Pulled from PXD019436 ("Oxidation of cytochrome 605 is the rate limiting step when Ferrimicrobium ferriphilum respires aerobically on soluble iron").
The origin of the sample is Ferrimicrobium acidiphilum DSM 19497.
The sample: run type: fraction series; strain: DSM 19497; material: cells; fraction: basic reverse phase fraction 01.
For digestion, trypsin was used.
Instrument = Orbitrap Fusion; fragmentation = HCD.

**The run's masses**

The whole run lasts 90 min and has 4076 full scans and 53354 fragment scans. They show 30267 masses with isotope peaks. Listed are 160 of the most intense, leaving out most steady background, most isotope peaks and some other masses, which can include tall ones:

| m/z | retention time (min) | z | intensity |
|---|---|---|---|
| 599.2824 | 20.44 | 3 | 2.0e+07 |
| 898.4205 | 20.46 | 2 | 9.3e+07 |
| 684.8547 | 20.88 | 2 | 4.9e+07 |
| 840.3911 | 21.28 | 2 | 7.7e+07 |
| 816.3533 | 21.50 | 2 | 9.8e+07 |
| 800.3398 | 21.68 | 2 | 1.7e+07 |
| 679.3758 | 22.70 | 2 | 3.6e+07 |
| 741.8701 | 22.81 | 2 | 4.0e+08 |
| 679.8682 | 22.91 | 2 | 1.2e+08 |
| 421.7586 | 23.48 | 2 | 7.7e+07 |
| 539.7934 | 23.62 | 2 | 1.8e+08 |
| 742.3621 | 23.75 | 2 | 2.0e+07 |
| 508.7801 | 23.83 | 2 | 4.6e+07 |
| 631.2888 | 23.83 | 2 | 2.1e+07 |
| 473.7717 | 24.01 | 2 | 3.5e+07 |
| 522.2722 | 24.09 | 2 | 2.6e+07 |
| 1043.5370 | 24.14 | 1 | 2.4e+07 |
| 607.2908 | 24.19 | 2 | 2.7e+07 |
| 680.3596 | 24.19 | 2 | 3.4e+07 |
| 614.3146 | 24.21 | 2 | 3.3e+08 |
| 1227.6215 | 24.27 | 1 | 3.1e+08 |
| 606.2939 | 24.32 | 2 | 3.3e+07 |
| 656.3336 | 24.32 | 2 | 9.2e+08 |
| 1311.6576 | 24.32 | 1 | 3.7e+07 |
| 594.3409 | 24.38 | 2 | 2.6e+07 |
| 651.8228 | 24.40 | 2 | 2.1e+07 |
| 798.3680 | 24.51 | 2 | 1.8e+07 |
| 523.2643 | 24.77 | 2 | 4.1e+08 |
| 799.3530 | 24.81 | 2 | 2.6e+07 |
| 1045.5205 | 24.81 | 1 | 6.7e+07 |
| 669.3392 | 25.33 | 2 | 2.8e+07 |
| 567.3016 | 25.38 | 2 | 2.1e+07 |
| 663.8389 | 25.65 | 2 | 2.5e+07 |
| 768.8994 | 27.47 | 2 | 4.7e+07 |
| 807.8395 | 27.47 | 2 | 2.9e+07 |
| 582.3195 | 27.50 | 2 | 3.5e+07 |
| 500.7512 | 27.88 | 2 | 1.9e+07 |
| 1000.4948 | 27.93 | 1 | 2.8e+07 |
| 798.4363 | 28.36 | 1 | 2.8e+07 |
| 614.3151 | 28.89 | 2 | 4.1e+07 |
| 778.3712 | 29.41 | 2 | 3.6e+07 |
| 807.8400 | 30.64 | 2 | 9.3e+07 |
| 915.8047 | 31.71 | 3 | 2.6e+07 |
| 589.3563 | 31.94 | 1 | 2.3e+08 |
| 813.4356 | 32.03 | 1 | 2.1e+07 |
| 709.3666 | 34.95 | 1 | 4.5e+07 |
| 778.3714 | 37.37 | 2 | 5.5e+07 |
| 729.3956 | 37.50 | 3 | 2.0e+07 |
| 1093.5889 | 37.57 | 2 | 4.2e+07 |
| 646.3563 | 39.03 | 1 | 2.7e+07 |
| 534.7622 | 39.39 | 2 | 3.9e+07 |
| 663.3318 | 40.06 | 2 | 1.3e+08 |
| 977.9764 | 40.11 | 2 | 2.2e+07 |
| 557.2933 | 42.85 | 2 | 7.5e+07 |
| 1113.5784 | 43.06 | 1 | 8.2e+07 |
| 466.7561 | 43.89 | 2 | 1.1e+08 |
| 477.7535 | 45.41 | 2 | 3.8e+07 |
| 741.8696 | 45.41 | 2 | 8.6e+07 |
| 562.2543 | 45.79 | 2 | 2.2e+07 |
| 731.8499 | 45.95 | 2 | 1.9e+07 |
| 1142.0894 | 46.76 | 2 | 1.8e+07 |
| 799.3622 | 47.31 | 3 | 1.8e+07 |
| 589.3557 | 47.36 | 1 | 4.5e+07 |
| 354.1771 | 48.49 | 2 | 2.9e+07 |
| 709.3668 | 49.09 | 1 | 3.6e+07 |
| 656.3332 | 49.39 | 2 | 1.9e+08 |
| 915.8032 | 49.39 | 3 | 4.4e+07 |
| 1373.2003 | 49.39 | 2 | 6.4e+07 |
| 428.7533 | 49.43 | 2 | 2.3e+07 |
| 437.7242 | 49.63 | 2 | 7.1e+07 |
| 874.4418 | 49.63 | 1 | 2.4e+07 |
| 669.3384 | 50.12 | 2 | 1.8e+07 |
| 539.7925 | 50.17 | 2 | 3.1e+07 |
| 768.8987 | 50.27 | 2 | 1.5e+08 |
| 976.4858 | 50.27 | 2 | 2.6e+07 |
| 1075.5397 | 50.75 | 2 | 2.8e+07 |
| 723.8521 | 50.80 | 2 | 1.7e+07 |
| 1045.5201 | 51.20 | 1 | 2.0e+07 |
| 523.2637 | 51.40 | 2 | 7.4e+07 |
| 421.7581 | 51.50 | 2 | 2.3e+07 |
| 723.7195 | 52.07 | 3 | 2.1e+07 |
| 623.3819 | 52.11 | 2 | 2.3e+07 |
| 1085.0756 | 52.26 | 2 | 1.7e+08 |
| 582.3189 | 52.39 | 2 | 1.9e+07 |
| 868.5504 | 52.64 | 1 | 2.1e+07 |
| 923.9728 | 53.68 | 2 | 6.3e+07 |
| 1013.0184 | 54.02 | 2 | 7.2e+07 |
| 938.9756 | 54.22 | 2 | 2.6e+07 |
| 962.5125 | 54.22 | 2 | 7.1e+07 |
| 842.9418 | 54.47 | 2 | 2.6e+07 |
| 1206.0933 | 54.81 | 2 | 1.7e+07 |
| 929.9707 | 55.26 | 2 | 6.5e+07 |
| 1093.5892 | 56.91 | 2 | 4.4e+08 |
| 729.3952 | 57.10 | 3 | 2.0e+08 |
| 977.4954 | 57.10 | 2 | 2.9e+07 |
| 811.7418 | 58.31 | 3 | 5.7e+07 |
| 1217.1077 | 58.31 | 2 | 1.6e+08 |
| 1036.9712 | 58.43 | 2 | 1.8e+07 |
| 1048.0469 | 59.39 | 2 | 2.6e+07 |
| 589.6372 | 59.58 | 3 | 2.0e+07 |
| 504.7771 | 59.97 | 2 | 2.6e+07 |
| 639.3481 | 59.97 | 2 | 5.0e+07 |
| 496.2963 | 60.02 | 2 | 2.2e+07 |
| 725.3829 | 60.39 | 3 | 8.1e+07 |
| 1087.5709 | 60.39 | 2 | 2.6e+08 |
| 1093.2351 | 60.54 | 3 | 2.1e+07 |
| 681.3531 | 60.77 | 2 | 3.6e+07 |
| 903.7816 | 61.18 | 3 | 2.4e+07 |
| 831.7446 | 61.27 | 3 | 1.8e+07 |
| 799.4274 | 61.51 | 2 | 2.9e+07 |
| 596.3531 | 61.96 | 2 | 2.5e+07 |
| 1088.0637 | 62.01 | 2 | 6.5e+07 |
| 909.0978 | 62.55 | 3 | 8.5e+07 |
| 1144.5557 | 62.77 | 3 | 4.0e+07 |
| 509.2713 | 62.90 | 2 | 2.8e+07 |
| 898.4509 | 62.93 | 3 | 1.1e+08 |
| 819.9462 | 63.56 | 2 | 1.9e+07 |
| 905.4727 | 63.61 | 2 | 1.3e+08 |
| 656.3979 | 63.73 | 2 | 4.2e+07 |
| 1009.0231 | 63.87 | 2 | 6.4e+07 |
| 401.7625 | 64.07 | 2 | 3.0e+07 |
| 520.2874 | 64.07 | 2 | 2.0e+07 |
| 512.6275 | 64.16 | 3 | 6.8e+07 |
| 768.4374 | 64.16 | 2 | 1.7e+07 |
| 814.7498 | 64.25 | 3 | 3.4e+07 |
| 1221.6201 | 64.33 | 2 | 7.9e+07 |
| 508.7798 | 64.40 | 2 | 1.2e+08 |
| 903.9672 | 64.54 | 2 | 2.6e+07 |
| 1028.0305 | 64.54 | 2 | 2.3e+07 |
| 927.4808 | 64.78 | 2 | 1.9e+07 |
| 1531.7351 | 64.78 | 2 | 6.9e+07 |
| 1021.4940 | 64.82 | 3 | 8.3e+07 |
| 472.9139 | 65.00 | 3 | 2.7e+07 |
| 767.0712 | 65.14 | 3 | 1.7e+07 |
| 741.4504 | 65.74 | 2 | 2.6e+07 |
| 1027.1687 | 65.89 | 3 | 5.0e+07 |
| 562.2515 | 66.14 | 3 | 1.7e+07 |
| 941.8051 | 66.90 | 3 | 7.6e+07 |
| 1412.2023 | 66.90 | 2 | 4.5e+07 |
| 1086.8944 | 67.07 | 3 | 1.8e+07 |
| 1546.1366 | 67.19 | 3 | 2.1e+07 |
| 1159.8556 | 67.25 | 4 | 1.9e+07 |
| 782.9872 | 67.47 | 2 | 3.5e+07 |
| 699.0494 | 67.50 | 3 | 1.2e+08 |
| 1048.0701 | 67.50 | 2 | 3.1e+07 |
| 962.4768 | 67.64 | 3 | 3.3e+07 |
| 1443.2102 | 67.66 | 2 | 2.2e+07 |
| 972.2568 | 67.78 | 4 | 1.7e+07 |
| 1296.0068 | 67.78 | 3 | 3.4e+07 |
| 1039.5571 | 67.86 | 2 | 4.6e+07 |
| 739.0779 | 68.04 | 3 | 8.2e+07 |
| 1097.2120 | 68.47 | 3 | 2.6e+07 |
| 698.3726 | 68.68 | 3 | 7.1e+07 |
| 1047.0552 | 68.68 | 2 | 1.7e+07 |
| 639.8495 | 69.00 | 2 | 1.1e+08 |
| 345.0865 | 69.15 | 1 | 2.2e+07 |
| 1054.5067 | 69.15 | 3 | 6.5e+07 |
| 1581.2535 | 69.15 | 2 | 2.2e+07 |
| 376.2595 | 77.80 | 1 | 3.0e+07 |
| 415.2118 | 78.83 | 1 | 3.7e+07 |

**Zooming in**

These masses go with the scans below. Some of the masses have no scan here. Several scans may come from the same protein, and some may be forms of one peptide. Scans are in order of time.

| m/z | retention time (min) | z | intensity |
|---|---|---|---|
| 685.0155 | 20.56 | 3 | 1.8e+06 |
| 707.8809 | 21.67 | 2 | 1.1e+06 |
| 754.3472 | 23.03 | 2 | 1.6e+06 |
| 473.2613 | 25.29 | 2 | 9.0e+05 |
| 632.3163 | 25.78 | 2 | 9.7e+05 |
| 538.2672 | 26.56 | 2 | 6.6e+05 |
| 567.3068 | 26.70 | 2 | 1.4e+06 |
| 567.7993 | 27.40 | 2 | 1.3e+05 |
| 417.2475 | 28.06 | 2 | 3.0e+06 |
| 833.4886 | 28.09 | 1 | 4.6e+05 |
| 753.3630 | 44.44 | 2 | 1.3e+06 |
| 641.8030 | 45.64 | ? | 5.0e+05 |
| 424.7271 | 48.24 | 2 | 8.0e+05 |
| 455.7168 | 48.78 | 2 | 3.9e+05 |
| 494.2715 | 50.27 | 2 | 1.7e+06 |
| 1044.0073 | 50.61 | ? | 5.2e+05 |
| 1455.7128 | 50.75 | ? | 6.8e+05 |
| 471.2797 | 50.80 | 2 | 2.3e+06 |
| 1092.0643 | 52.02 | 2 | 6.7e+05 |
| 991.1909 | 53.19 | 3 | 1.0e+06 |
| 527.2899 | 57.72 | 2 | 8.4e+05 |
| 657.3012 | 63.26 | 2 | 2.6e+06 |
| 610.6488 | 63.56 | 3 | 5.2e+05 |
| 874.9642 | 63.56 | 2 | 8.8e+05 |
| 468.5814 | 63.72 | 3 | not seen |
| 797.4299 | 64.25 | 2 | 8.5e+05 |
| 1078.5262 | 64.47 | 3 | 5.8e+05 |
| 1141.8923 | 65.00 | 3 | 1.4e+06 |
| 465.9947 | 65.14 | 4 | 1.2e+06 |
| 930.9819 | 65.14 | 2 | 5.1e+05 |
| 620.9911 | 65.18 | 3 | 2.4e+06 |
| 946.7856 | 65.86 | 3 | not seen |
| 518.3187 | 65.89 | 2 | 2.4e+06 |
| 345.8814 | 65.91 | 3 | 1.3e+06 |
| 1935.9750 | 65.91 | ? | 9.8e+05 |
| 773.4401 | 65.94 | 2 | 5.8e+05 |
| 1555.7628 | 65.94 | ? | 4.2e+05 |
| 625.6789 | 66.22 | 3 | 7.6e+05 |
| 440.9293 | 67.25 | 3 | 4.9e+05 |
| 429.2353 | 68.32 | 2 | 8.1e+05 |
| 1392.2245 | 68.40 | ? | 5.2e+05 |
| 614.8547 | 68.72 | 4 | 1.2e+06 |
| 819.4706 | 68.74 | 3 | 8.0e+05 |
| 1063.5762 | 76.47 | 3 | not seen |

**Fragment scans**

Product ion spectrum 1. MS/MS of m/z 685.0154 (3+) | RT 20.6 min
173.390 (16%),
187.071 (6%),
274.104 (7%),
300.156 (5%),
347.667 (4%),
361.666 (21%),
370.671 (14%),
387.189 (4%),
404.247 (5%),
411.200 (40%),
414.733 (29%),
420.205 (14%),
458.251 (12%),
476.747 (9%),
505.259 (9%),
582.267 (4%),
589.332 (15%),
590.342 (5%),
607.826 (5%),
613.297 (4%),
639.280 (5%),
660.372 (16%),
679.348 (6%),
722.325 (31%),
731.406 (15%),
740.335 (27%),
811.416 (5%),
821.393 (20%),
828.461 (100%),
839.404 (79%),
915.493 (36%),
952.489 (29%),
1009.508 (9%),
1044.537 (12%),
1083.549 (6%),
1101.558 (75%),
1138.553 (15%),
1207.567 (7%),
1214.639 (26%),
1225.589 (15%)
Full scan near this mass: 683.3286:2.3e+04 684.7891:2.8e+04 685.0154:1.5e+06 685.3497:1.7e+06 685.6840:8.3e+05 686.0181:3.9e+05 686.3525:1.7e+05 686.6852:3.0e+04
Candidate: HASASQGTVIGESPAAGQSVAK
Certainty: secure, 99%
Labelled peaks:
int GE: 187.071
int GES: 274.104
int IGE: 300.156
b8-H2O²⁺: 361.666
b8²⁺: 370.671
int IGES: 387.189
b9-H2O²⁺: 411.200
y9²⁺: 414.733
b9²⁺: 420.205
y10²⁺: 458.251
b10²⁺: 476.747
b11²⁺: 505.259
b6: 582.267
y6: 589.332
y13²⁺: 607.826
b13²⁺: 613.297
y7: 660.372
p-NH3³⁺: 679.348
b8-H2O: 722.325
y8: 731.406
b8: 740.335
b9-H2O: 821.393
y9: 828.461
b9: 839.404
y10: 915.493
b10: 952.489
b11: 1009.508
y11: 1044.537
y12-H2O: 1083.549
y12: 1101.558
b12: 1138.553
b13-H2O: 1207.567
y13: 1214.639
b13: 1225.589

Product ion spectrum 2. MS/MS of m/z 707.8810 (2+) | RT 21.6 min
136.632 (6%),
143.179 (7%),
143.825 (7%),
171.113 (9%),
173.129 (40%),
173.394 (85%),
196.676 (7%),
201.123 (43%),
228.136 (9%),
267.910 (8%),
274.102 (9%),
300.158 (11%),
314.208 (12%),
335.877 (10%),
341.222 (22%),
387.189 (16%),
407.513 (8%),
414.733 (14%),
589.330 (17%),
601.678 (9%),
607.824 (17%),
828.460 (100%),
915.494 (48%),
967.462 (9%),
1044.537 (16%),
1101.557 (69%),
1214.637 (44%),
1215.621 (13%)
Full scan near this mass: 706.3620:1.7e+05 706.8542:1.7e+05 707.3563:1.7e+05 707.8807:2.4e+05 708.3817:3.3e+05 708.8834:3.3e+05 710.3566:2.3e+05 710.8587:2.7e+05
Relative to scan 1, this peptide measures about 638.28 Da lighter. Recurring here: that scan's y6, y9, y9²⁺, y10, y11, y12, y13 and y13²⁺. Shifted by that mass: scan 1's b9 to 201.123 (b2 here), b10 to 314.208 (b3 here).
Candidate: TVIGESPAAGQSVAK
Certainty: probable, 90%
Labelled peaks:
int IG: 171.113
a2: 173.129
b2: 201.123
int GES: 274.102
int IGE: 300.158
b3: 314.208
int IGES: 387.189
y9²⁺: 414.733
y6: 589.330
y13²⁺: 607.824
y9: 828.460
y10: 915.494
y11: 1044.537
y12: 1101.557
y13: 1214.637

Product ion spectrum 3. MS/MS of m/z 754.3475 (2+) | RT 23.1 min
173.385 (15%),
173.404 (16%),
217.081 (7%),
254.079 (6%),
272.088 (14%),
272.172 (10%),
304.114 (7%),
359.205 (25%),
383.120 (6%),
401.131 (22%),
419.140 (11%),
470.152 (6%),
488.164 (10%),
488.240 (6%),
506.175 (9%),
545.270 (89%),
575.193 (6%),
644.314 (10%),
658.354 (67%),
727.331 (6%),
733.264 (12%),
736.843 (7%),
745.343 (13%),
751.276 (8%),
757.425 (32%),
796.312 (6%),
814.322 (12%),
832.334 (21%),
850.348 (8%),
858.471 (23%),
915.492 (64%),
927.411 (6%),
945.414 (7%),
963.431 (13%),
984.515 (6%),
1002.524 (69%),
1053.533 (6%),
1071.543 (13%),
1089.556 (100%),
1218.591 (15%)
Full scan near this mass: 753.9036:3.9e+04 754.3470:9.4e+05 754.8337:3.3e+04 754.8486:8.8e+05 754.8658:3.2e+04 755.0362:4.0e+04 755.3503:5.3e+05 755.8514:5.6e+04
Candidate: N[Deamidated]SSQ[Deamidated]SSGTVIGESPR
Certainty: secure, 99%
Labelled peaks:
int SQ[Deamidated]: 217.081
b3-H2O: 272.088
y2: 272.172
int SSQ[Deamidated]: 304.114
y3: 359.205
b4-H2O: 401.131
b4: 419.140
b5-H2O: 488.164
b5: 506.175
y5: 545.270
b6-H2O: 575.193
y13-H2O²⁺: 644.314
y6: 658.354
b8-H2O: 733.264
p-H2O²⁺: 745.343
b8: 751.276
y7: 757.425
b9-H2O: 832.334
b9: 850.348
y8: 858.471
y9: 915.492
b10-H2O: 945.414
b10: 963.431
y10-H2O: 984.515
y10: 1002.524
y11-H2O: 1071.543
y11: 1089.556
y12: 1218.591

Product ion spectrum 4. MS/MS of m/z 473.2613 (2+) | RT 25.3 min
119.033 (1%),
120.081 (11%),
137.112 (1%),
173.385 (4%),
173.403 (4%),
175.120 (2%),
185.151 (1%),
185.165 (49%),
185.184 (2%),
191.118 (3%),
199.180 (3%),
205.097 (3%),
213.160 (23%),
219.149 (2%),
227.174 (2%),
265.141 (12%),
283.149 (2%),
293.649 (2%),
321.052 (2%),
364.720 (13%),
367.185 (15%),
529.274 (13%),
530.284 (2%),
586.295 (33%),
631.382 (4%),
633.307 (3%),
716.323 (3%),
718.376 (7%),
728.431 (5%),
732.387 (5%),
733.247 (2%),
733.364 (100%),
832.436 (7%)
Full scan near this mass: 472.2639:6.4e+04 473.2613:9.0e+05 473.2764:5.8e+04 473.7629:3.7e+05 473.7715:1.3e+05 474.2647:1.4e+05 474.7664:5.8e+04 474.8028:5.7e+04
Candidate: LVFGPQER
Certainty: secure, 99%
Labelled peaks:
immonium F: 120.081
y1: 175.120
a2: 185.165
int FG: 205.097
b2: 213.160
y4²⁺: 265.141
y5²⁺: 293.649
y6²⁺: 367.185
y4: 529.274
y5: 586.295
y6: 733.364
y7: 832.436

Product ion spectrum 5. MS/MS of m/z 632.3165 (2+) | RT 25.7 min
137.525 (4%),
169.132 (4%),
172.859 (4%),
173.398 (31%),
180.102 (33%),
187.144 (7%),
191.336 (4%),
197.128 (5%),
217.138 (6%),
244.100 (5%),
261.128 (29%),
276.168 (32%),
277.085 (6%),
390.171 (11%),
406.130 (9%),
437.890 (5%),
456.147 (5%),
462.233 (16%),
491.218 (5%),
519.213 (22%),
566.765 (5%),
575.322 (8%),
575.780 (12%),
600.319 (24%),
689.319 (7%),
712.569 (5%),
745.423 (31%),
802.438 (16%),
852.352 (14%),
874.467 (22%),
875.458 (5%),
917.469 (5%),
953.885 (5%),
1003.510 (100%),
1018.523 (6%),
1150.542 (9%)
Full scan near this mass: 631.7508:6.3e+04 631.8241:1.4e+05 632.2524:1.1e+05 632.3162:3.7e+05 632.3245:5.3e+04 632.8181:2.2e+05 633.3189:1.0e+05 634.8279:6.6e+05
Candidate: IM[Oxidation]EEIGIADTR
Certainty: secure, 99%
Labelled peaks:
b2-CH4SO: 197.128
b2: 261.128
y2: 276.168
int M[Oxidation]E: 277.085
b3: 390.171
int M[Oxidation]EE: 406.130
y4: 462.233
a4: 491.218
b4: 519.213
y10-H2O²⁺: 566.765
y5: 575.322
y10²⁺: 575.780
p-CH4SO²⁺: 600.319
b6: 689.319
y7: 745.423
y8: 874.467
y9: 1003.510
y10: 1150.542

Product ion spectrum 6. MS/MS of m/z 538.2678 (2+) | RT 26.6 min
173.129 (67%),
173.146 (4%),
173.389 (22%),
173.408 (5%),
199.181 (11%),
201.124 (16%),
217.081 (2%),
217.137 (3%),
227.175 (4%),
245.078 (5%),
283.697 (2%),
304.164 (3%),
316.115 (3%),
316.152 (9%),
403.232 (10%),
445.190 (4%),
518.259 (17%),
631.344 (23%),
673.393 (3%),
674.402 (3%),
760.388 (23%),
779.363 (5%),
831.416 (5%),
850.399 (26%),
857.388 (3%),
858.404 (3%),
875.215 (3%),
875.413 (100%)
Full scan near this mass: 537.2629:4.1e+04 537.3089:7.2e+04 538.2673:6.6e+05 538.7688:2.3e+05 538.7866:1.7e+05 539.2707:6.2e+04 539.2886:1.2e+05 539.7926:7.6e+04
Candidate: SLDELDVER
Certainty: secure, 99%
Labelled peaks:
a2: 173.129
b2: 201.124
int DE-CO: 217.081
int DE: 245.078
y2: 304.164
b3: 316.152
y3: 403.232
b4: 445.190
y4: 518.259
y5: 631.344
y6: 760.388
y7: 875.413

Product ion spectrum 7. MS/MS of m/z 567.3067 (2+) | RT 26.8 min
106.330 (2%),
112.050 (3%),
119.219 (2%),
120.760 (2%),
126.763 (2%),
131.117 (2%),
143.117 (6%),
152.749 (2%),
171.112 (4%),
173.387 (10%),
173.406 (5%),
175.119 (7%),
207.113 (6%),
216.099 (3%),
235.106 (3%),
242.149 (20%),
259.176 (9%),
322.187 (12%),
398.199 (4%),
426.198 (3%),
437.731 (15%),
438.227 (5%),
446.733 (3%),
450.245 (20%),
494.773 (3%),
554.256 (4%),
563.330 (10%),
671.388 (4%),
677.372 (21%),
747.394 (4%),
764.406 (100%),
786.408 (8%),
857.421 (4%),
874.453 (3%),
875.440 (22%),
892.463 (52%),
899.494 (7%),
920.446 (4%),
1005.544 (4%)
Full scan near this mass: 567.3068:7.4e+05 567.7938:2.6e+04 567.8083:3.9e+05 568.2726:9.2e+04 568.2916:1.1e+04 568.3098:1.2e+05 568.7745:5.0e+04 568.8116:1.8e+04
Candidate: AGLQSNIQFR
Certainty: secure, 99%
Labelled peaks:
int GL-CO: 143.117
int GL: 171.112
y1: 175.119
int QS: 216.099
b3: 242.149
y2: 322.187
y7-H2O²⁺: 437.731
y7²⁺: 446.733
y3: 450.245
b6-NH3: 554.256
y4: 563.330
y5: 677.372
y6: 764.406
y7-H2O: 874.453
y7-NH3: 875.440
y7: 892.463
y8: 1005.544

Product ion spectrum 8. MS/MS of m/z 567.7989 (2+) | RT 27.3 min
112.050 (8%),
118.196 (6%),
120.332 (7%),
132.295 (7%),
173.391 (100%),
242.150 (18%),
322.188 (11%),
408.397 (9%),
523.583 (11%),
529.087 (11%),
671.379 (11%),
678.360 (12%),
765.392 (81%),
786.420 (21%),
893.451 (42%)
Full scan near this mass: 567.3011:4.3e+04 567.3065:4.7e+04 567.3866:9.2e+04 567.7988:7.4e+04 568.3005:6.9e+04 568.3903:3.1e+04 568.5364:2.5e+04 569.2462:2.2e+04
Compared with scan 7, this peptide measures about 0.98 Da heavier. Shared peaks include that scan's b3 and y2. Moved by the same mass: that scan's y5 to 678.360, y6 to 765.392, y7 to 893.451.
Candidate: AGLQSNIQ[Deamidated]FR
Certainty: uncertain, 50%
Competing matches: AGLQSN[Deamidated]IQFR [uncertain, 40%]
Too few site-determining ions to place the modification firmly.
Labelled peaks (top candidate):
b3: 242.150
y2: 322.188
y5: 678.360
y6: 765.392
y7: 893.451

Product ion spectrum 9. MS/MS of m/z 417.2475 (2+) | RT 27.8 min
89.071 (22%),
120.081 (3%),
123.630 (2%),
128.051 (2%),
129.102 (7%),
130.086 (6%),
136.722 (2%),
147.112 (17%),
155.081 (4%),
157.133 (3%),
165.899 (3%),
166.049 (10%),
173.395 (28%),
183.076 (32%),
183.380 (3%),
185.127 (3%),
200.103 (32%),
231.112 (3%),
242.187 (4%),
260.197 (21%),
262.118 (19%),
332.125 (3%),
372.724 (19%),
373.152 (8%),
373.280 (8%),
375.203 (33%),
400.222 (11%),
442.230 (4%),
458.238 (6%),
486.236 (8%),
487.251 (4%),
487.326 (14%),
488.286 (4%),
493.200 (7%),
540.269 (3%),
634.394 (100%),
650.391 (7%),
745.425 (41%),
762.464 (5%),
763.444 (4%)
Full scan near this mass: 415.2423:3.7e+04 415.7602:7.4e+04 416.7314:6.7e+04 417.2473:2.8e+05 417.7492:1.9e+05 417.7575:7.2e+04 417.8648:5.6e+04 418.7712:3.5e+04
Candidate: AQFNLLK
Certainty: secure, 99%
Labelled peaks:
immonium F: 120.081
y1-H2O: 129.102
y1-NH3: 130.086
y1: 147.112
b2-NH3: 183.076
b2: 200.103
y2-H2O: 242.187
y2: 260.197
int FN: 262.118
y3: 373.280
int FNL: 375.203
y4: 487.326
int FNLL: 488.286
y5: 634.394
y6-NH3: 745.425
y6: 762.464

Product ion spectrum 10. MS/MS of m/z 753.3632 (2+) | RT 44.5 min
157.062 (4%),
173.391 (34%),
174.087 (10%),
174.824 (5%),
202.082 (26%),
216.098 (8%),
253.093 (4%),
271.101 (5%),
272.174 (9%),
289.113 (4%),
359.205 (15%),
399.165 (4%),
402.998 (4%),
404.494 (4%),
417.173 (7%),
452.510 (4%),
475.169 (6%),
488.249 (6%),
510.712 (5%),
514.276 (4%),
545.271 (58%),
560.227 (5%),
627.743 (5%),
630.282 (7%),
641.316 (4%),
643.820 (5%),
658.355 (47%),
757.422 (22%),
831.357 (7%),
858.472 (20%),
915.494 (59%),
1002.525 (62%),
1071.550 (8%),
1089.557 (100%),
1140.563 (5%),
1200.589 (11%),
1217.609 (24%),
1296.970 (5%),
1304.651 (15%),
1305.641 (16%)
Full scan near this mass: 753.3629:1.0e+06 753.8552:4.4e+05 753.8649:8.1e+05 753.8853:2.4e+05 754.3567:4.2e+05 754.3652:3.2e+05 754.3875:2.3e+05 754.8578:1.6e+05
Relative to scan 3, the neutral mass is about 1.97 Da lighter. Shared peaks include scan 3's y3, y5, y6, y7, y8, y9, y10 and y11. Moved by the same mass: that scan's b4 to 417.173.
Candidate: NSSQSSGTVIGESPR
Certainty: secure, 99%
Labelled peaks:
a2: 174.087
b2: 202.082
int SQ: 216.098
b3-H2O: 271.101
y2: 272.174
b3: 289.113
y3: 359.205
b4-H2O: 399.165
b4: 417.173
y4: 488.249
y5: 545.271
y13-H2O²⁺: 643.820
y6: 658.355
y7: 757.422
b9-NH3: 831.357
y8: 858.472
y9: 915.494
y10: 1002.525
y11-H2O: 1071.550
y11: 1089.557
y12-NH3: 1200.589
y12: 1217.609
y13: 1304.651

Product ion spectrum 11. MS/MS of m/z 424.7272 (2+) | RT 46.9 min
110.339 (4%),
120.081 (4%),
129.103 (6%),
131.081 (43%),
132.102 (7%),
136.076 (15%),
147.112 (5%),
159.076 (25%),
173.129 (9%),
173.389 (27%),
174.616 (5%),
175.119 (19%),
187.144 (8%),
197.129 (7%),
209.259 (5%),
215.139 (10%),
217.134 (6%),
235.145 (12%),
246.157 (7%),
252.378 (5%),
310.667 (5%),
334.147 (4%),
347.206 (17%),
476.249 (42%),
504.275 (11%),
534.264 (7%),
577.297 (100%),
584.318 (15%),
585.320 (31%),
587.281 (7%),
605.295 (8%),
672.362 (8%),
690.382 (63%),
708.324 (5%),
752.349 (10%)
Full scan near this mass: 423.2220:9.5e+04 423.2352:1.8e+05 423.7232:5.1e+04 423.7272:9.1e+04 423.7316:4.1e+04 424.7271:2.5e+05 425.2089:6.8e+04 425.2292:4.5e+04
Candidate: SALTETAR
Certainty: secure, 99%
Labelled peaks:
a2: 131.081
b2: 159.076
y1: 175.119
int LT-CO: 187.144
int LT-H2O: 197.129
int LT: 215.139
y2: 246.157
y3: 347.206
y4: 476.249
y5: 577.297
y6-H2O: 672.362
y6: 690.382

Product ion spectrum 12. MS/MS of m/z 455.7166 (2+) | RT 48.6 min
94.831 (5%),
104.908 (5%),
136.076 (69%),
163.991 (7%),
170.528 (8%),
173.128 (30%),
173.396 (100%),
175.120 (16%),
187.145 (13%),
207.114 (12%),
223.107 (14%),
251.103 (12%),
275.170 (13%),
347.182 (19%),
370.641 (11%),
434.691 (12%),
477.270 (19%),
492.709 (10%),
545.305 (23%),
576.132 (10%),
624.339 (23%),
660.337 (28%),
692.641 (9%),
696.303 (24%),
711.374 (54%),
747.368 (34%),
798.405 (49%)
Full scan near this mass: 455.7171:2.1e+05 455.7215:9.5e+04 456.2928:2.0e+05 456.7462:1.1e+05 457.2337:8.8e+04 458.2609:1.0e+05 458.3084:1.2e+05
Candidate: YSDAGELR
Certainty: probable, 85%
Labelled peaks:
immonium Y: 136.076
y1: 175.120
a2: 223.107
b2: 251.103
y5: 545.305
y6: 660.337
y7: 747.368
Apparently also in the isolation window: LSSFTTAGK [z=2] - y3 275.170, y5 477.270, y6 624.339, y7 711.374, y8 798.405

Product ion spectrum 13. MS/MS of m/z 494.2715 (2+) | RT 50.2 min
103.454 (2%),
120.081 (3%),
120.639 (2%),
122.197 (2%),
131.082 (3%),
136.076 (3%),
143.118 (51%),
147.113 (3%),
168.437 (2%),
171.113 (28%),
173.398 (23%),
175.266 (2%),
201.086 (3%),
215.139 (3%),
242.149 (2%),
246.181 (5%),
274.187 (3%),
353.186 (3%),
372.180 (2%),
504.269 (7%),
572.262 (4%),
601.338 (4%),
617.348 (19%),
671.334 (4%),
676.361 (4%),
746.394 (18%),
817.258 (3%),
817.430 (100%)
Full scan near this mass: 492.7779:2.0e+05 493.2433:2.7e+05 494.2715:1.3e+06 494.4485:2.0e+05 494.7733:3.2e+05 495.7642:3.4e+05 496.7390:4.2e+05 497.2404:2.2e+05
Candidate: AVAEIEEVK
Certainty: secure, 99%
Labelled peaks:
a2: 143.118
y1: 147.113
b2: 171.113
int AE: 201.086
b3: 242.149
y2: 246.181
b4-H2O: 353.186
y4: 504.269
y5: 617.348
y6: 746.394
y7: 817.430

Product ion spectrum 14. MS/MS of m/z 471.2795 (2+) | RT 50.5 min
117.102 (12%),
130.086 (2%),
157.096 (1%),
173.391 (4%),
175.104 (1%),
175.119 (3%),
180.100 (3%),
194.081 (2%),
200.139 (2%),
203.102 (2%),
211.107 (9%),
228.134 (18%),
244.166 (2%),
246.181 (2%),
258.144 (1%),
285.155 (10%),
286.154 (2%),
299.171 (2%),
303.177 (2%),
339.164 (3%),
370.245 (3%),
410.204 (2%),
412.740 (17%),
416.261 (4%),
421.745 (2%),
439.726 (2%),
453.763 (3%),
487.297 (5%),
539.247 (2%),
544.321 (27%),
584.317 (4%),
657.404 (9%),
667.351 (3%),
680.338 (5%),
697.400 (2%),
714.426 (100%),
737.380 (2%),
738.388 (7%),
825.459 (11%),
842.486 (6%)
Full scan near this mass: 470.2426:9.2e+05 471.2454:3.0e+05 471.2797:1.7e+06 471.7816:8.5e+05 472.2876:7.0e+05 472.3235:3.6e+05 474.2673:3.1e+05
Candidate: VQGLGAIQR
Certainty: secure, 99%
Labelled peaks:
y1: 175.119
a2: 200.139
b2-NH3: 211.107
b2: 228.134
b3: 285.155
y2-NH3: 286.154
int QGL: 299.171
y2: 303.177
y3: 416.261
y8²⁺: 421.745
y4: 487.297
y5: 544.321
y6: 657.404
y7-NH3: 697.400
y7: 714.426
y8-NH3: 825.459
y8: 842.486

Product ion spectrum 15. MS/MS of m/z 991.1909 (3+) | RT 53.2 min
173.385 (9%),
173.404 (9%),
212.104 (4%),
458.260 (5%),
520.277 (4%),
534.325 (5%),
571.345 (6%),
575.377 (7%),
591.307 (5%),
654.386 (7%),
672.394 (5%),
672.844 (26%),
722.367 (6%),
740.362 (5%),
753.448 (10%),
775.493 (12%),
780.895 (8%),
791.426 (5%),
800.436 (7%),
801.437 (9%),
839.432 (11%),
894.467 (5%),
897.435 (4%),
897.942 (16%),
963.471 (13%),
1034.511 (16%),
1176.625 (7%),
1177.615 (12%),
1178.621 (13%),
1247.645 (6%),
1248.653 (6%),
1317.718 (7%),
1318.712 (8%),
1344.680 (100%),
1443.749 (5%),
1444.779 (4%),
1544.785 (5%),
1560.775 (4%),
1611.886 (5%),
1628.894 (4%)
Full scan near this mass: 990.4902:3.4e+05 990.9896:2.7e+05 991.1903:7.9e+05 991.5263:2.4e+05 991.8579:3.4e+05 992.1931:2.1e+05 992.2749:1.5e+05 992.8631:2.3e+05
Candidate: GSTVILTVSSGPSQLTVPNVAGDSLATASNK
Certainty: probable, 90%
Labelled peaks:
int PN: 212.104
b5: 458.260
y5: 520.277
b6: 571.345
y6: 591.307
b7-H2O: 654.386
b7: 672.394
y14²⁺: 672.844
y15²⁺: 722.367
b8-H2O: 753.448
y8: 791.426
y10: 963.471
y11: 1034.511
y13: 1247.645
y26-H2O²⁺: 1248.653
y14: 1344.680
y15: 1443.749
y16: 1544.785

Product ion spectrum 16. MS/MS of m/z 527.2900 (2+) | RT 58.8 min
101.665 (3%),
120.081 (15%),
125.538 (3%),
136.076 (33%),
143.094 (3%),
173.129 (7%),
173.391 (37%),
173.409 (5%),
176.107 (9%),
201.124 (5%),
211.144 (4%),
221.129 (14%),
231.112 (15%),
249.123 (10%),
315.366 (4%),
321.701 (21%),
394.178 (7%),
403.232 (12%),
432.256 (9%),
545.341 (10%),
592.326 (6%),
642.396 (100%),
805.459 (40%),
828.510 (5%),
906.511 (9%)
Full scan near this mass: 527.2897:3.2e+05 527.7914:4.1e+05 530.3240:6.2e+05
Candidate: FTYPLVGTR
Certainty: secure, 99%
Labelled peaks:
immonium F: 120.081
immonium Y: 136.076
int PL: 211.144
a2: 221.129
b2-H2O: 231.112
b2: 249.123
y6²⁺: 321.701
b3-H2O: 394.178
y7²⁺: 403.232
y4: 432.256
y5: 545.341
y6: 642.396
y7: 805.459
y8: 906.511

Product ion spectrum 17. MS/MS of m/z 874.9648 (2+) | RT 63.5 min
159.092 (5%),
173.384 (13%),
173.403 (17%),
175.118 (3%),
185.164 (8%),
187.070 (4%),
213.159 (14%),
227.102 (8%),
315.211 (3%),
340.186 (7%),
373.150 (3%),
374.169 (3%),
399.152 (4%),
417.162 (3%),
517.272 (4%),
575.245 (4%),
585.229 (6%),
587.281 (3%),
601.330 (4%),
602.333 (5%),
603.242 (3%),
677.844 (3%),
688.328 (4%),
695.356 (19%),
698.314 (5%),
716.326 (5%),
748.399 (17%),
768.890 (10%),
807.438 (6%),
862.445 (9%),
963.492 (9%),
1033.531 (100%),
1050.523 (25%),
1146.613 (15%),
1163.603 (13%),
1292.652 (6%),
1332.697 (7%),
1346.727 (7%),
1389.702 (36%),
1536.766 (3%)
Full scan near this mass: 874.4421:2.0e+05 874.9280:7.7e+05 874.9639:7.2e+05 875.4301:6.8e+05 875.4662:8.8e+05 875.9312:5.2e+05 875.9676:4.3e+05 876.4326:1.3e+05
Candidate: VLFPELSTNPTFVER
Certainty: secure, 99%
Labelled peaks:
y1: 175.118
a2: 185.164
b2: 213.159
int PE: 227.102
int PEL: 340.186
int FPE: 374.169
y12²⁺: 695.356
y6: 748.399
y13²⁺: 768.890
y7: 862.445
y8: 963.492
y9: 1050.523
y10: 1163.603
y11: 1292.652
y12: 1389.702
y13: 1536.766

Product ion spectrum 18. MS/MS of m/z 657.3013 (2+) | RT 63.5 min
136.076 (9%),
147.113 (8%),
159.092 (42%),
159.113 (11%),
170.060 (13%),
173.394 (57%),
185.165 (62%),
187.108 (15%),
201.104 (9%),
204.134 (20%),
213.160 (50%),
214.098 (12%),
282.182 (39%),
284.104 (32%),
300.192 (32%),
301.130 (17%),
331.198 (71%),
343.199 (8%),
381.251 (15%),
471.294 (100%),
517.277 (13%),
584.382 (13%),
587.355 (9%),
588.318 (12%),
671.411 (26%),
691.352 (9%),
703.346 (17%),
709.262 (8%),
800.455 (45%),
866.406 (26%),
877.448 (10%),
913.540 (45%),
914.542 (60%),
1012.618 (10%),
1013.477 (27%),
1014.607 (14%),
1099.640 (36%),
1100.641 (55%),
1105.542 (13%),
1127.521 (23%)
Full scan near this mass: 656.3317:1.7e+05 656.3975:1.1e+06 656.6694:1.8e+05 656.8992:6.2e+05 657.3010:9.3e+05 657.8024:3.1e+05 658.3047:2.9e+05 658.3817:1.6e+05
Candidate: WNFYDAWPSK
Certainty: secure, 99%
Labelled peaks:
immonium Y: 136.076
y1: 147.113
immonium W: 159.092
b2-NH3: 284.104
b2: 301.130
y3: 331.198
y4: 517.277
y5: 588.318
y6: 703.346
b5-NH3: 709.262
y7: 866.406
y8: 1013.477
y9: 1127.521
Apparently also in the isolation window: VLSVLESLPGIGK [z=2] - y2 204.134, b2 213.160, b3 300.192, y5 471.294, y6 584.382, y7 671.411, y8 800.455, y9 913.540, y11 1099.640

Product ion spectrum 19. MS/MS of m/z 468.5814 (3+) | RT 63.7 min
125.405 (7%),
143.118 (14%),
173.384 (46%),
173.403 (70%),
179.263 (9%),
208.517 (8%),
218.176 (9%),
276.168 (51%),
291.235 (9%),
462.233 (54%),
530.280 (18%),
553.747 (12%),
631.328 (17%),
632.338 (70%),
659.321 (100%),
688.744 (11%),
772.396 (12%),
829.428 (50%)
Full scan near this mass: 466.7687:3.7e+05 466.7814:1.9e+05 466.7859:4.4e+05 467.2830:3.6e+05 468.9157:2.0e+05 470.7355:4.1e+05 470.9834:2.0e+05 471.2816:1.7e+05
Against scan 5, this peptide measures about 140.10 Da heavier. The peaks in common include that scan's y2 and y4. Moved by the same mass: scan 5's b3 to 530.280 (b4 here), b4 to 659.321 (b5 here), b6 to 829.428 (b7 here).
Candidate: RIMEEIGIADTR
Certainty: secure, 99%
Labelled peaks:
y2: 276.168
y4: 462.233
b4: 530.280
a5: 631.328
y6: 632.338
b5: 659.321
b7: 829.428

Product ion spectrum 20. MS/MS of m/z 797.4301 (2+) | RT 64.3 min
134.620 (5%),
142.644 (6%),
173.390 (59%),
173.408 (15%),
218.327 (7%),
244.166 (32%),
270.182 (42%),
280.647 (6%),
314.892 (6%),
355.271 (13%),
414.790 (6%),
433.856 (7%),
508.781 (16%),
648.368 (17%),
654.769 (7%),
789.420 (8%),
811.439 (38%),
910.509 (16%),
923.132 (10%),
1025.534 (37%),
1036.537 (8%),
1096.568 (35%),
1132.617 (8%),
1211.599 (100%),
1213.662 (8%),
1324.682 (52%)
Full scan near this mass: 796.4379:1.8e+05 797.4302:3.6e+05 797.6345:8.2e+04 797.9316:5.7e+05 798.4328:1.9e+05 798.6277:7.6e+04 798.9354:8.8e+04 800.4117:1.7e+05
Candidate: VGILDADVYGFSIPK
Certainty: secure, 99%
Labelled peaks:
y2: 244.166
b3: 270.182
y6: 648.368
y7: 811.439
y8: 910.509
y9: 1025.534
y10: 1096.568
y11: 1211.599
y12: 1324.682

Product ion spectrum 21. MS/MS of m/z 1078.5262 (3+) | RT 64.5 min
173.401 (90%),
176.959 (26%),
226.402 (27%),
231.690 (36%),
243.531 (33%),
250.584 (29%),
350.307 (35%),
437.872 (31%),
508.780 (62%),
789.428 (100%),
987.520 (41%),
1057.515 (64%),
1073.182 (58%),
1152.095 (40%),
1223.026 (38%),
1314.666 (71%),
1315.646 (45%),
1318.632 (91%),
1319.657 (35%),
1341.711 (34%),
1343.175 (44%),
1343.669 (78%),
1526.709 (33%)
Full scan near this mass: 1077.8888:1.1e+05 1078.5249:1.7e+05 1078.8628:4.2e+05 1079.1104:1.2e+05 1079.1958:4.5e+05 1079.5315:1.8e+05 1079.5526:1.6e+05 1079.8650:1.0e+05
Candidate: LTSSC[Carbamidomethyl]GPEVGRPVFLWEGQQ[Deamidated]NTPLYSGPR
Certainty: outside chance, 25%
Competing matches: LTSSC[Carbamidomethyl]GPEVGRPVFLWEGQ[Deamidated]QNTPLYSGPR [outside chance, 20%]; LTSSC[Carbamidomethyl]GPEVGRPVFLWEGQQN[Deamidated]TPLYSGPR [outside chance, 15%]
Too few site-determining ions to place the modification firmly.
Labelled peaks (top candidate):
y7: 789.428
y20²⁺: 1152.095
y23²⁺: 1314.666
y12: 1318.632
y24²⁺: 1343.175
y24²⁺+i: 1343.669

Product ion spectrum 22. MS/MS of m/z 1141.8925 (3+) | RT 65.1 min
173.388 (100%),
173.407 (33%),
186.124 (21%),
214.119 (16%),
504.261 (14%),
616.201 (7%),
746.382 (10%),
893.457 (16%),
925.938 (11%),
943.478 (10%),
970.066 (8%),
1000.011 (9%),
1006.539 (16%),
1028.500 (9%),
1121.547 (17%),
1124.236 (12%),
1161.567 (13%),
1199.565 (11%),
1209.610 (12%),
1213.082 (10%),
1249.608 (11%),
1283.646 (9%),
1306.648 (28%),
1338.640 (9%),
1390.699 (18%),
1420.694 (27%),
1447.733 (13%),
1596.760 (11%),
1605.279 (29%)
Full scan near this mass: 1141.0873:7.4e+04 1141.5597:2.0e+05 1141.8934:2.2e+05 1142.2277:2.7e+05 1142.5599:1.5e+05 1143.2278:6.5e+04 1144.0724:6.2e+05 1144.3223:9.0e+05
Candidate: NVSNDLSQFRPLTTNDTVNGQDLFELGNWK as its M+1 isotope
Certainty: probable, 90%
Labelled peaks:
a2: 186.124
b2: 214.119
y4: 504.261
y6: 746.382
y7: 893.457
y8: 1006.539
y9: 1121.547
b10: 1161.567
y21²⁺: 1209.610
y10: 1249.608
y11: 1306.648
y23-NH3²⁺: 1338.640
y24²⁺: 1390.699
y12: 1420.694
y28-NH3²⁺: 1596.760
y28²⁺: 1605.279

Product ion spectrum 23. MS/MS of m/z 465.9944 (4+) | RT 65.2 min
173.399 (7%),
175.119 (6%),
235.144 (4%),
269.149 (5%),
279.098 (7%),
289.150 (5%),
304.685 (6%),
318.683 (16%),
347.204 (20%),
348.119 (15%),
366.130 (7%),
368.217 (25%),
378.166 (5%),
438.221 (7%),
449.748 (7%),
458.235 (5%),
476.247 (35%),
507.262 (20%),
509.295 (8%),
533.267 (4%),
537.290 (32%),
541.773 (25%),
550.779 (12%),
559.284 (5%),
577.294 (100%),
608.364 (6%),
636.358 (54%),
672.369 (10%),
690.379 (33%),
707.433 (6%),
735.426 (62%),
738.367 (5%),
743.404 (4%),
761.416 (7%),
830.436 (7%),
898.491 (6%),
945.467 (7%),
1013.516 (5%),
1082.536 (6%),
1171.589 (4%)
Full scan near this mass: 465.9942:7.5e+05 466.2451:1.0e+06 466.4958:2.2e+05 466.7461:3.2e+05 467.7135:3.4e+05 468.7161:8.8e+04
Against scan 11, this peptide measures about 1012.51 Da heavier. Shared peaks include that scan's y1, y3, y4, y5 and y6. Shifted by that mass: that scan's b2 to 1171.589 (b11 here).
Candidate: RHGSVVVYDSALTETAR
Certainty: secure, 99%
Labelled peaks:
y1: 175.119
b5²⁺: 269.149
int YD: 279.098
y5²⁺: 289.150
b6²⁺: 318.683
y3: 347.204
int YDS-H2O: 348.119
int YDS: 366.130
b7²⁺: 368.217
int VYD: 378.166
b4: 438.221
b8²⁺: 449.748
y4-H2O: 458.235
y4: 476.247
b9²⁺: 507.262
a5: 509.295
b5: 537.290
b10-H2O²⁺: 541.773
b10²⁺: 550.779
y5-H2O: 559.284
y5: 577.294
a6: 608.364
b6: 636.358
y6-H2O: 672.369
y6: 690.379
a7: 707.433
b7: 735.426
y7-H2O: 743.404
y7: 761.416
y8-H2O: 830.436
b8: 898.491
y9-H2O: 945.467
b9: 1013.516
b10-H2O: 1082.536
b11: 1171.589

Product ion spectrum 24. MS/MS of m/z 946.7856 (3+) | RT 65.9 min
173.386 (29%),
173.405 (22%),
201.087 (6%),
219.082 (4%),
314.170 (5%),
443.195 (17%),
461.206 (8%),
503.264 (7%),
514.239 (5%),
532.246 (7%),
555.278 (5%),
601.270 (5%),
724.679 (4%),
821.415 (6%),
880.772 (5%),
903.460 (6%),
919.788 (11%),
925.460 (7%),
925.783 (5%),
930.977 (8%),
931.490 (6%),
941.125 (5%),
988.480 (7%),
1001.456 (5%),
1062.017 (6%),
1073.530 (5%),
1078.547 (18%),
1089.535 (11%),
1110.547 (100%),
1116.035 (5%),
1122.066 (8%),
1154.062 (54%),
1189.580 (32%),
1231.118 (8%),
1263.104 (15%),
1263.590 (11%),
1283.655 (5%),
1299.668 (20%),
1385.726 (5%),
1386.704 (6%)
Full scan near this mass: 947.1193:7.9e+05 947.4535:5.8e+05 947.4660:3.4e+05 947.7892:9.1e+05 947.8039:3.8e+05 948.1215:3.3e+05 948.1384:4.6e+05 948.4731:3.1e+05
Candidate: EALM[Oxidation]ASPFDFSELQANHILDM[Oxidation]TLGR
Certainty: probable, 90%
Labelled peaks:
b2: 201.087
int M[Oxidation]A: 219.082
b3: 314.170
b4-H2O: 443.195
b4: 461.206
b5-H2O: 514.239
b5: 532.246
b6-CH4SO: 555.278
b6-H2O: 601.270
y7: 821.415
p-CH4SO³⁺: 925.460
y16²⁺: 930.977
p-NH3³⁺: 941.125
y17²⁺: 988.480
y18²⁺: 1062.017
y19-CH4SO²⁺: 1078.547
y19²⁺: 1110.547
y20-CH4SO²⁺: 1122.066
y20²⁺: 1154.062
y21²⁺: 1189.580
y22²⁺: 1263.104

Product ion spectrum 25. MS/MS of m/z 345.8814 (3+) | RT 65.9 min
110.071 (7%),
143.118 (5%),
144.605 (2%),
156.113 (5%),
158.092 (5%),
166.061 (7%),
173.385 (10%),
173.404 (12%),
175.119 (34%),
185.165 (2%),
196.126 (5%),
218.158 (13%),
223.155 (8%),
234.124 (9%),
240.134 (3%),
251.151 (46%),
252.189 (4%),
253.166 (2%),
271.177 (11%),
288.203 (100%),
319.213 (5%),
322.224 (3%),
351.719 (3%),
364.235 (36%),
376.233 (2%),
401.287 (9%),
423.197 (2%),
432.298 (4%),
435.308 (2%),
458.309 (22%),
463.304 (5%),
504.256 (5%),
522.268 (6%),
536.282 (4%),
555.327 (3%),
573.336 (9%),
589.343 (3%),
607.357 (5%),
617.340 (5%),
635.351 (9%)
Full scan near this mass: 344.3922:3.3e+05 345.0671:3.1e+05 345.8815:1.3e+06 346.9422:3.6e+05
Candidate: LHIVDGLLR
Certainty: secure, 99%
Labelled peaks:
immonium H: 110.071
y2²⁺: 144.605
y1-NH3: 158.092
y1: 175.119
a2: 223.155
b2: 251.151
y2-NH3: 271.177
y2: 288.203
b3: 364.235
y3: 401.287
a4: 435.308
y4: 458.309
b4: 463.304
y5-H2O: 555.327
y5: 573.336
a6: 607.357
b6-H2O: 617.340
b6: 635.351

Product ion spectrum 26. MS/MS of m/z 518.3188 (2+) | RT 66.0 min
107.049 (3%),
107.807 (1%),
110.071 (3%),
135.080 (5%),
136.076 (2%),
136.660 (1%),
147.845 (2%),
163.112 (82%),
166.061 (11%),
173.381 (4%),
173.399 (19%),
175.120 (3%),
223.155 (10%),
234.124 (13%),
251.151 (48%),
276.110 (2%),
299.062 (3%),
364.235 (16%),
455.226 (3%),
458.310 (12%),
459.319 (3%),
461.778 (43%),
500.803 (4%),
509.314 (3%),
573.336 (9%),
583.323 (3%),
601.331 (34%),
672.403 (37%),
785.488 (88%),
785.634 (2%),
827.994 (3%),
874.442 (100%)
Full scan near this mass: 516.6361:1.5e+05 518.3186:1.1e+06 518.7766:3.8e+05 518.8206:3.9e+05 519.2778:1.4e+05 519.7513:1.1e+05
The same neutral mass as scan 25, in a different charge state and at about the same time. Recurring here: scan 25's b2, b3, y1, y4 and y5.
Candidate: LHIVDGLLR
Certainty: secure, 99%
Labelled peaks:
immonium H: 110.071
y1: 175.120
a2: 223.155
b2: 251.151
b3: 364.235
y4: 458.310
y8²⁺: 461.778
p-H2O²⁺: 509.314
y5: 573.336
y6: 672.403
y7: 785.488

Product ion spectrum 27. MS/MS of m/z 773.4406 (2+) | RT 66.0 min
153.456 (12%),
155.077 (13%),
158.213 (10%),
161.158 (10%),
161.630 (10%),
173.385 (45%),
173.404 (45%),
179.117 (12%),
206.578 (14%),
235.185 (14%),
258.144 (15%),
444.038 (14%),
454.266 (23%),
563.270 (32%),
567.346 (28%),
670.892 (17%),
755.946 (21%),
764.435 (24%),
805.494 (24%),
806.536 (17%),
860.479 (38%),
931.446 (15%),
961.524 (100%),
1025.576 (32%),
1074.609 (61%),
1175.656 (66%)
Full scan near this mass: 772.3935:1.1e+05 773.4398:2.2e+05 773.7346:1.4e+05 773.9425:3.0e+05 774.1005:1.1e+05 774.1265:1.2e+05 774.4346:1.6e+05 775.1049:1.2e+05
Candidate: LGSLTLTALLSEAEK
Certainty: probable, 90%
Labelled peaks:
b3: 258.144
b5-H2O: 454.266
y5: 563.270
b6-H2O: 567.346
p-H2O²⁺: 764.435
y8: 860.479
y9: 961.524
y10: 1074.609
y11: 1175.656

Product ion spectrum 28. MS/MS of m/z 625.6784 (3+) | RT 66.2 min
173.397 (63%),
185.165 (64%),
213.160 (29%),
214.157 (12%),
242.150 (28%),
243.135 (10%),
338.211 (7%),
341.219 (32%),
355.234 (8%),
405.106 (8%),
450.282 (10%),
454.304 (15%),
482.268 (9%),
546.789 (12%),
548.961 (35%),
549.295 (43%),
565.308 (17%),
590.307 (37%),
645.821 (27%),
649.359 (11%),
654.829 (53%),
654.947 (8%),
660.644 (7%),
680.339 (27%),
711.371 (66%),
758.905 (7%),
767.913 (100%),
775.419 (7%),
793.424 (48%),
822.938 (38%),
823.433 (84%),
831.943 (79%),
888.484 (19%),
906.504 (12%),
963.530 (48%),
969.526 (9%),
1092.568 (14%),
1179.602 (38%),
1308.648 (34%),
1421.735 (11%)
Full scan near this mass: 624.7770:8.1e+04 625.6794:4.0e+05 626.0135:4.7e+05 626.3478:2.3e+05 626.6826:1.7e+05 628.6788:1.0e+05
Candidate: VLQLIESEGILDDFKR
Certainty: secure, 99%
Labelled peaks:
a2: 185.165
b2: 213.160
int LQ-CO: 214.157
int LQ: 242.150
int IE: 243.135
b3: 341.219
int LQL: 355.234
y3: 450.282
b4: 454.304
y8²⁺: 482.268
y9²⁺: 546.789
y4: 565.308
y10²⁺: 590.307
y11-H2O²⁺: 645.821
y11²⁺: 654.829
y5: 680.339
y12²⁺: 711.371
y13-H2O²⁺: 758.905
y13²⁺: 767.913
y6-H2O: 775.419
y6: 793.424
y14-H2O²⁺: 822.938
y14-NH3²⁺: 823.433
y14²⁺: 831.943
y15²⁺: 888.484
y7: 906.504
y8: 963.530
b9: 969.526
y9: 1092.568
y10: 1179.602
y11: 1308.648
y12: 1421.735

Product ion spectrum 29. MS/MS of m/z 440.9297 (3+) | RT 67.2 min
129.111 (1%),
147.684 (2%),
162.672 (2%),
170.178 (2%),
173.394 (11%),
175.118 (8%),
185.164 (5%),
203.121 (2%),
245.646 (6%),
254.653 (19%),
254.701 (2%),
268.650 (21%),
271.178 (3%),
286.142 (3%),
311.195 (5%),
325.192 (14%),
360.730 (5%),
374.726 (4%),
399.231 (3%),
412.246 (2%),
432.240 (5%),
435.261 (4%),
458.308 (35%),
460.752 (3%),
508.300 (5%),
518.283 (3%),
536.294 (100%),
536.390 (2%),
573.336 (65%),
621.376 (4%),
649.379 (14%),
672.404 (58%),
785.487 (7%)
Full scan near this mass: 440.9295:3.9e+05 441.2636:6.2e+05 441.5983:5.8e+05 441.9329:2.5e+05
Relative to scan 26, the neutral mass is about 285.14 Da heavier. Shared peaks include scan 26's y1, y4, y5, y6 and y7. Shifted by that mass: scan 26's b2 to 536.294 (b4 here), b3 to 649.379 (b5 here).
Candidate: ERLHIVDGLLR
Certainty: secure, 99%
Labelled peaks:
y1: 175.118
b4²⁺: 268.650
y2-NH3: 271.178
int DGL: 286.142
b5²⁺: 325.192
b6²⁺: 374.726
b3: 399.231
b7²⁺: 432.240
y4: 458.308
b8²⁺: 460.752
a4: 508.300
b4-H2O: 518.283
b4: 536.294
y5: 573.336
b5: 649.379
y6: 672.404
y7: 785.487

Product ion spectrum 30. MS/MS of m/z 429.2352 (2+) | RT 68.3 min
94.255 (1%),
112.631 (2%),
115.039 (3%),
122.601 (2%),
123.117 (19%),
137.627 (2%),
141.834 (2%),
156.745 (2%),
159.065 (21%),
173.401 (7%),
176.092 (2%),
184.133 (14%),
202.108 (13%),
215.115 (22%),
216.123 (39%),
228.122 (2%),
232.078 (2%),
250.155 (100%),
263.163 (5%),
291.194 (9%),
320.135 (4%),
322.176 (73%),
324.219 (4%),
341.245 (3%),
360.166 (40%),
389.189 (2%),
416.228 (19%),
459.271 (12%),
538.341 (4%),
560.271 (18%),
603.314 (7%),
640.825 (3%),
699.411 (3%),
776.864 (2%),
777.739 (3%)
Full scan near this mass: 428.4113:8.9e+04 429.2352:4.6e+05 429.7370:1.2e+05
Candidate: not identified

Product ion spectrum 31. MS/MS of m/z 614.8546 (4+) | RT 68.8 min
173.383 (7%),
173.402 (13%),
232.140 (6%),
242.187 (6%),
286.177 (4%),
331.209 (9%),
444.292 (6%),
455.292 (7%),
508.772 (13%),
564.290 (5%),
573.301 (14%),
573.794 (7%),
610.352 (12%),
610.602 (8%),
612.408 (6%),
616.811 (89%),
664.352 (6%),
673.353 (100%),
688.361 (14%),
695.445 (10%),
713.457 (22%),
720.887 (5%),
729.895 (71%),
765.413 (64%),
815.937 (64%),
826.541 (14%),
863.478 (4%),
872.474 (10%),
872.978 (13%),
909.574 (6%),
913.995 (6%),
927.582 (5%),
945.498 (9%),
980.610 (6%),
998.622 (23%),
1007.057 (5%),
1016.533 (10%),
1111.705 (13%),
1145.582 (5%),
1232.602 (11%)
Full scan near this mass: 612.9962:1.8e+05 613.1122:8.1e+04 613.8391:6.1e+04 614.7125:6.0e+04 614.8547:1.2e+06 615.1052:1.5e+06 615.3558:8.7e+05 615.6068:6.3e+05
Candidate: LKLGSLTLTALLSEAEKDEIVGR
Certainty: secure, 99%
Labelled peaks:
y2: 232.140
b2: 242.187
int LTA: 286.177
y3: 331.209
y4: 444.292
b9-H2O²⁺: 455.292
y9²⁺: 508.772
y10-H2O²⁺: 564.290
y10²⁺: 573.301
p-H2O⁴⁺: 610.352
p-NH3⁴⁺: 610.602
b6: 612.408
y11²⁺: 616.811
y12-H2O²⁺: 664.352
y12²⁺: 673.353
y6: 688.361
b7-H2O: 695.445
b7: 713.457
y13-H2O²⁺: 720.887
y13²⁺: 729.895
y14²⁺: 765.413
y15²⁺: 815.937
b8: 826.541
y16-H2O²⁺: 863.478
y16²⁺: 872.474
y16²⁺+i: 872.978
b9-H2O: 909.574
y17-H2O²⁺: 913.995
b9: 927.582
y8: 945.498
b10-H2O: 980.610
b10: 998.622
b19²⁺: 1007.057
y9: 1016.533
b11: 1111.705
y10: 1145.582
y11: 1232.602

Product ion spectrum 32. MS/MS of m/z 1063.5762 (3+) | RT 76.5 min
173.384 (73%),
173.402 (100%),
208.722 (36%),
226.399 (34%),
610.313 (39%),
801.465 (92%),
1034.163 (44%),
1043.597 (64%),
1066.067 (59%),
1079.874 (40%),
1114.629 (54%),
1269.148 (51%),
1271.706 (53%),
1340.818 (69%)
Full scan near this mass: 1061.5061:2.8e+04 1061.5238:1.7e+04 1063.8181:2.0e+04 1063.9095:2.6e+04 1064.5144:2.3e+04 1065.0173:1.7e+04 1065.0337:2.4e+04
Candidate: YPIFGSGGGAQLATELGVELLAELPLTMALR as its M+1 isotope
Certainty: uncertain, 60%
Labelled peaks:
y7: 801.465
y9: 1043.597
y10: 1114.629
y12: 1340.818

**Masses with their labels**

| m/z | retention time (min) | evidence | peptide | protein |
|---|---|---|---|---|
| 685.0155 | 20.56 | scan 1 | HASASQGTVIGESPAAGQSVAK | pknB1 |
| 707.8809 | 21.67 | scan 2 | TVIGESPAAGQSVAK | pknB1 |
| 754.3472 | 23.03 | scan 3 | N[Deamidated]SSQ[Deamidated]SSGTVIGESPR | pknB1 |
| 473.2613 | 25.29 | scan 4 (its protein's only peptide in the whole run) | LVFGPQER | Rod shape-determining protein MreD (A0A0D8FYG7) (rests on one peptide) |
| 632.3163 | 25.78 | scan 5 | IM[Oxidation]EEIGIADTR | Integration host factor-like helix-two turn-helix domain-containing protein (A0A0D8FVS0) |
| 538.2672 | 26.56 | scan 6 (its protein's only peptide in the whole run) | SLDELDVER | Phosphorylated carbohydrates phosphatase (A0A0D8FU21) (rests on one peptide) |
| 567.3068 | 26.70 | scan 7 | AGLQSNIQFR | pknB1 |
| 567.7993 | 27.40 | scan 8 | AGLQSNIQ[Deamidated]FR (site uncertain) | pknB1 |
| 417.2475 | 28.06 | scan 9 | AQFNLLK | T4-like virus tail tube protein gp19 (A0A0D8FVS7) |
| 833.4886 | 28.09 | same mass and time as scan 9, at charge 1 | AQFNLLK | T4-like virus tail tube protein gp19 (A0A0D8FVS7) |
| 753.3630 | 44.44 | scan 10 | NSSQSSGTVIGESPR | pknB1 |
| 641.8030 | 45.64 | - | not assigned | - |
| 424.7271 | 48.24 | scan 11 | SALTETAR | T4-like virus tail tube protein gp19 (A0A0D8FVS7) |
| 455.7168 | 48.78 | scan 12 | YSDAGELR | pknB1 |
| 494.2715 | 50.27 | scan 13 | AVAEIEEVK | gyrA |
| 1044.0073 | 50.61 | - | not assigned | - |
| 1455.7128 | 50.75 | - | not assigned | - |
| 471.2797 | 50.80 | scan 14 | VQGLGAIQR | Integration host factor-like helix-two turn-helix domain-containing protein (A0A0D8FVS0) |
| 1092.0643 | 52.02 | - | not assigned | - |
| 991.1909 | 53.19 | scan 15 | GSTVILTVSSGPSQLTVPNVAGDSLATASNK | pknB1 |
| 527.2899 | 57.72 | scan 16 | FTYPLVGTR | Glycosyltransferase RgtA/B/C/D-like domain-containing protein (A0A0D8FQC8) |
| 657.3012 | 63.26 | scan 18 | WNFYDAWPSK | T4-like virus tail tube protein gp19 (A0A0D8FVS7) |
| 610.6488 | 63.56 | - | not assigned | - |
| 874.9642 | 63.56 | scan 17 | VLFPELSTNPTFVER | pknB1 |
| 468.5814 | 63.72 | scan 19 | RIMEEIGIADTR | Integration host factor-like helix-two turn-helix domain-containing protein (A0A0D8FVS0) |
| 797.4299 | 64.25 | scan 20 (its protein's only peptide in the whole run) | VGILDADVYGFSIPK | minD (rests on one peptide) |
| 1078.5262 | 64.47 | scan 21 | LTSSC[Carbamidomethyl]GPEVGRPVFLWEGQQ[Deamidated]NTPLYSGPR (only a guess) | Glycosyltransferase RgtA/B/C/D-like domain-containing protein (A0A0D8FQC8), if the peptide is right |
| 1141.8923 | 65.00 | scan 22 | NVSNDLSQFRPLTTNDTVNGQDLFELGNWK as its M+1 isotope | Glycosyltransferase RgtA/B/C/D-like domain-containing protein (A0A0D8FQC8) |
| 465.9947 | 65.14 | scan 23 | RHGSVVVYDSALTETAR | T4-like virus tail tube protein gp19 (A0A0D8FVS7) |
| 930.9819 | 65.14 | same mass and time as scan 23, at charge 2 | RHGSVVVYDSALTETAR | T4-like virus tail tube protein gp19 (A0A0D8FVS7) |
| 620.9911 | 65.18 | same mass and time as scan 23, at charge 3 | RHGSVVVYDSALTETAR | T4-like virus tail tube protein gp19 (A0A0D8FVS7) |
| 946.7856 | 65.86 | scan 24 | EALM[Oxidation]ASPFDFSELQANHILDM[Oxidation]TLGR | gyrA |
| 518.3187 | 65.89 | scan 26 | LHIVDGLLR | gyrA |
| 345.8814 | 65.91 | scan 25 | LHIVDGLLR | gyrA |
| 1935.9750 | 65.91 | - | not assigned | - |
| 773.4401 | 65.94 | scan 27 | LGSLTLTALLSEAEK | Integration host factor-like helix-two turn-helix domain-containing protein (A0A0D8FVS0) |
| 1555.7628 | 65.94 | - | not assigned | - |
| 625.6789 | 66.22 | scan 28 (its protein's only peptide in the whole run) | VLQLIESEGILDDFKR | DSBA-like thioredoxin domain protein (A0A0D8FY52) (rests on one peptide) |
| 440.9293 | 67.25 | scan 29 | ERLHIVDGLLR | gyrA |
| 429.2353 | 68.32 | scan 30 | not assigned | - |
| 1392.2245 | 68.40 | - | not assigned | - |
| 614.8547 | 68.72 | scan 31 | LKLGSLTLTALLSEAEKDEIVGR | Integration host factor-like helix-two turn-helix domain-containing protein (A0A0D8FVS0) |
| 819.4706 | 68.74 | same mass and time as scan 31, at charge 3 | LKLGSLTLTALLSEAEKDEIVGR | Integration host factor-like helix-two turn-helix domain-containing protein (A0A0D8FVS0) |
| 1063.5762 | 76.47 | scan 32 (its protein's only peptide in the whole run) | YPIFGSGGGAQLATELGVELLAELPLTMALR as its M+1 isotope (uncertain) | minD, if the peptide is right (rests on one peptide) |

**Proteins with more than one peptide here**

- Scans 1, 2, 3, 7, 8, 10, 12, 15 and 17: 7 peptides of non-specific serine/threonine protein kinase (pknB1, A0A0D8FTE6). These scans cover residues 44-58, 261-268, 393-417 and 469-521 of its 660 residues.
- Scans 5, 14, 19, 27 and 31: 5 peptides of Integration host factor-like helix-two turn-helix domain-containing protein (FEAC_19520, A0A0D8FVS0). These scans cover residues 33-55, 75-86 and 88-96 of its 106 residues.
- Scans 9, 11, 18 and 23: 4 peptides of T4-like virus tail tube protein gp19 (FEAC_09130, A0A0D8FVS7). These scans cover residues 2-8 and 105-131 of its 160 residues.
- Scans 13, 24, 25, 26 and 29: 4 peptides of DNA topoisomerase (ATP-hydrolyzing) (gyrA, A0A0D8FTI6). These scans cover residues 250-258, 379-389 and 412-436 of its 820 residues.
- Scans 16 and 22: 2 peptides of Glycosyltransferase RgtA/B/C/D-like domain-containing protein (FEAC_29130, A0A0D8FQC8). These scans cover residues 572-580 and 624-653 of its 767 residues. Scan 21 may belong here too.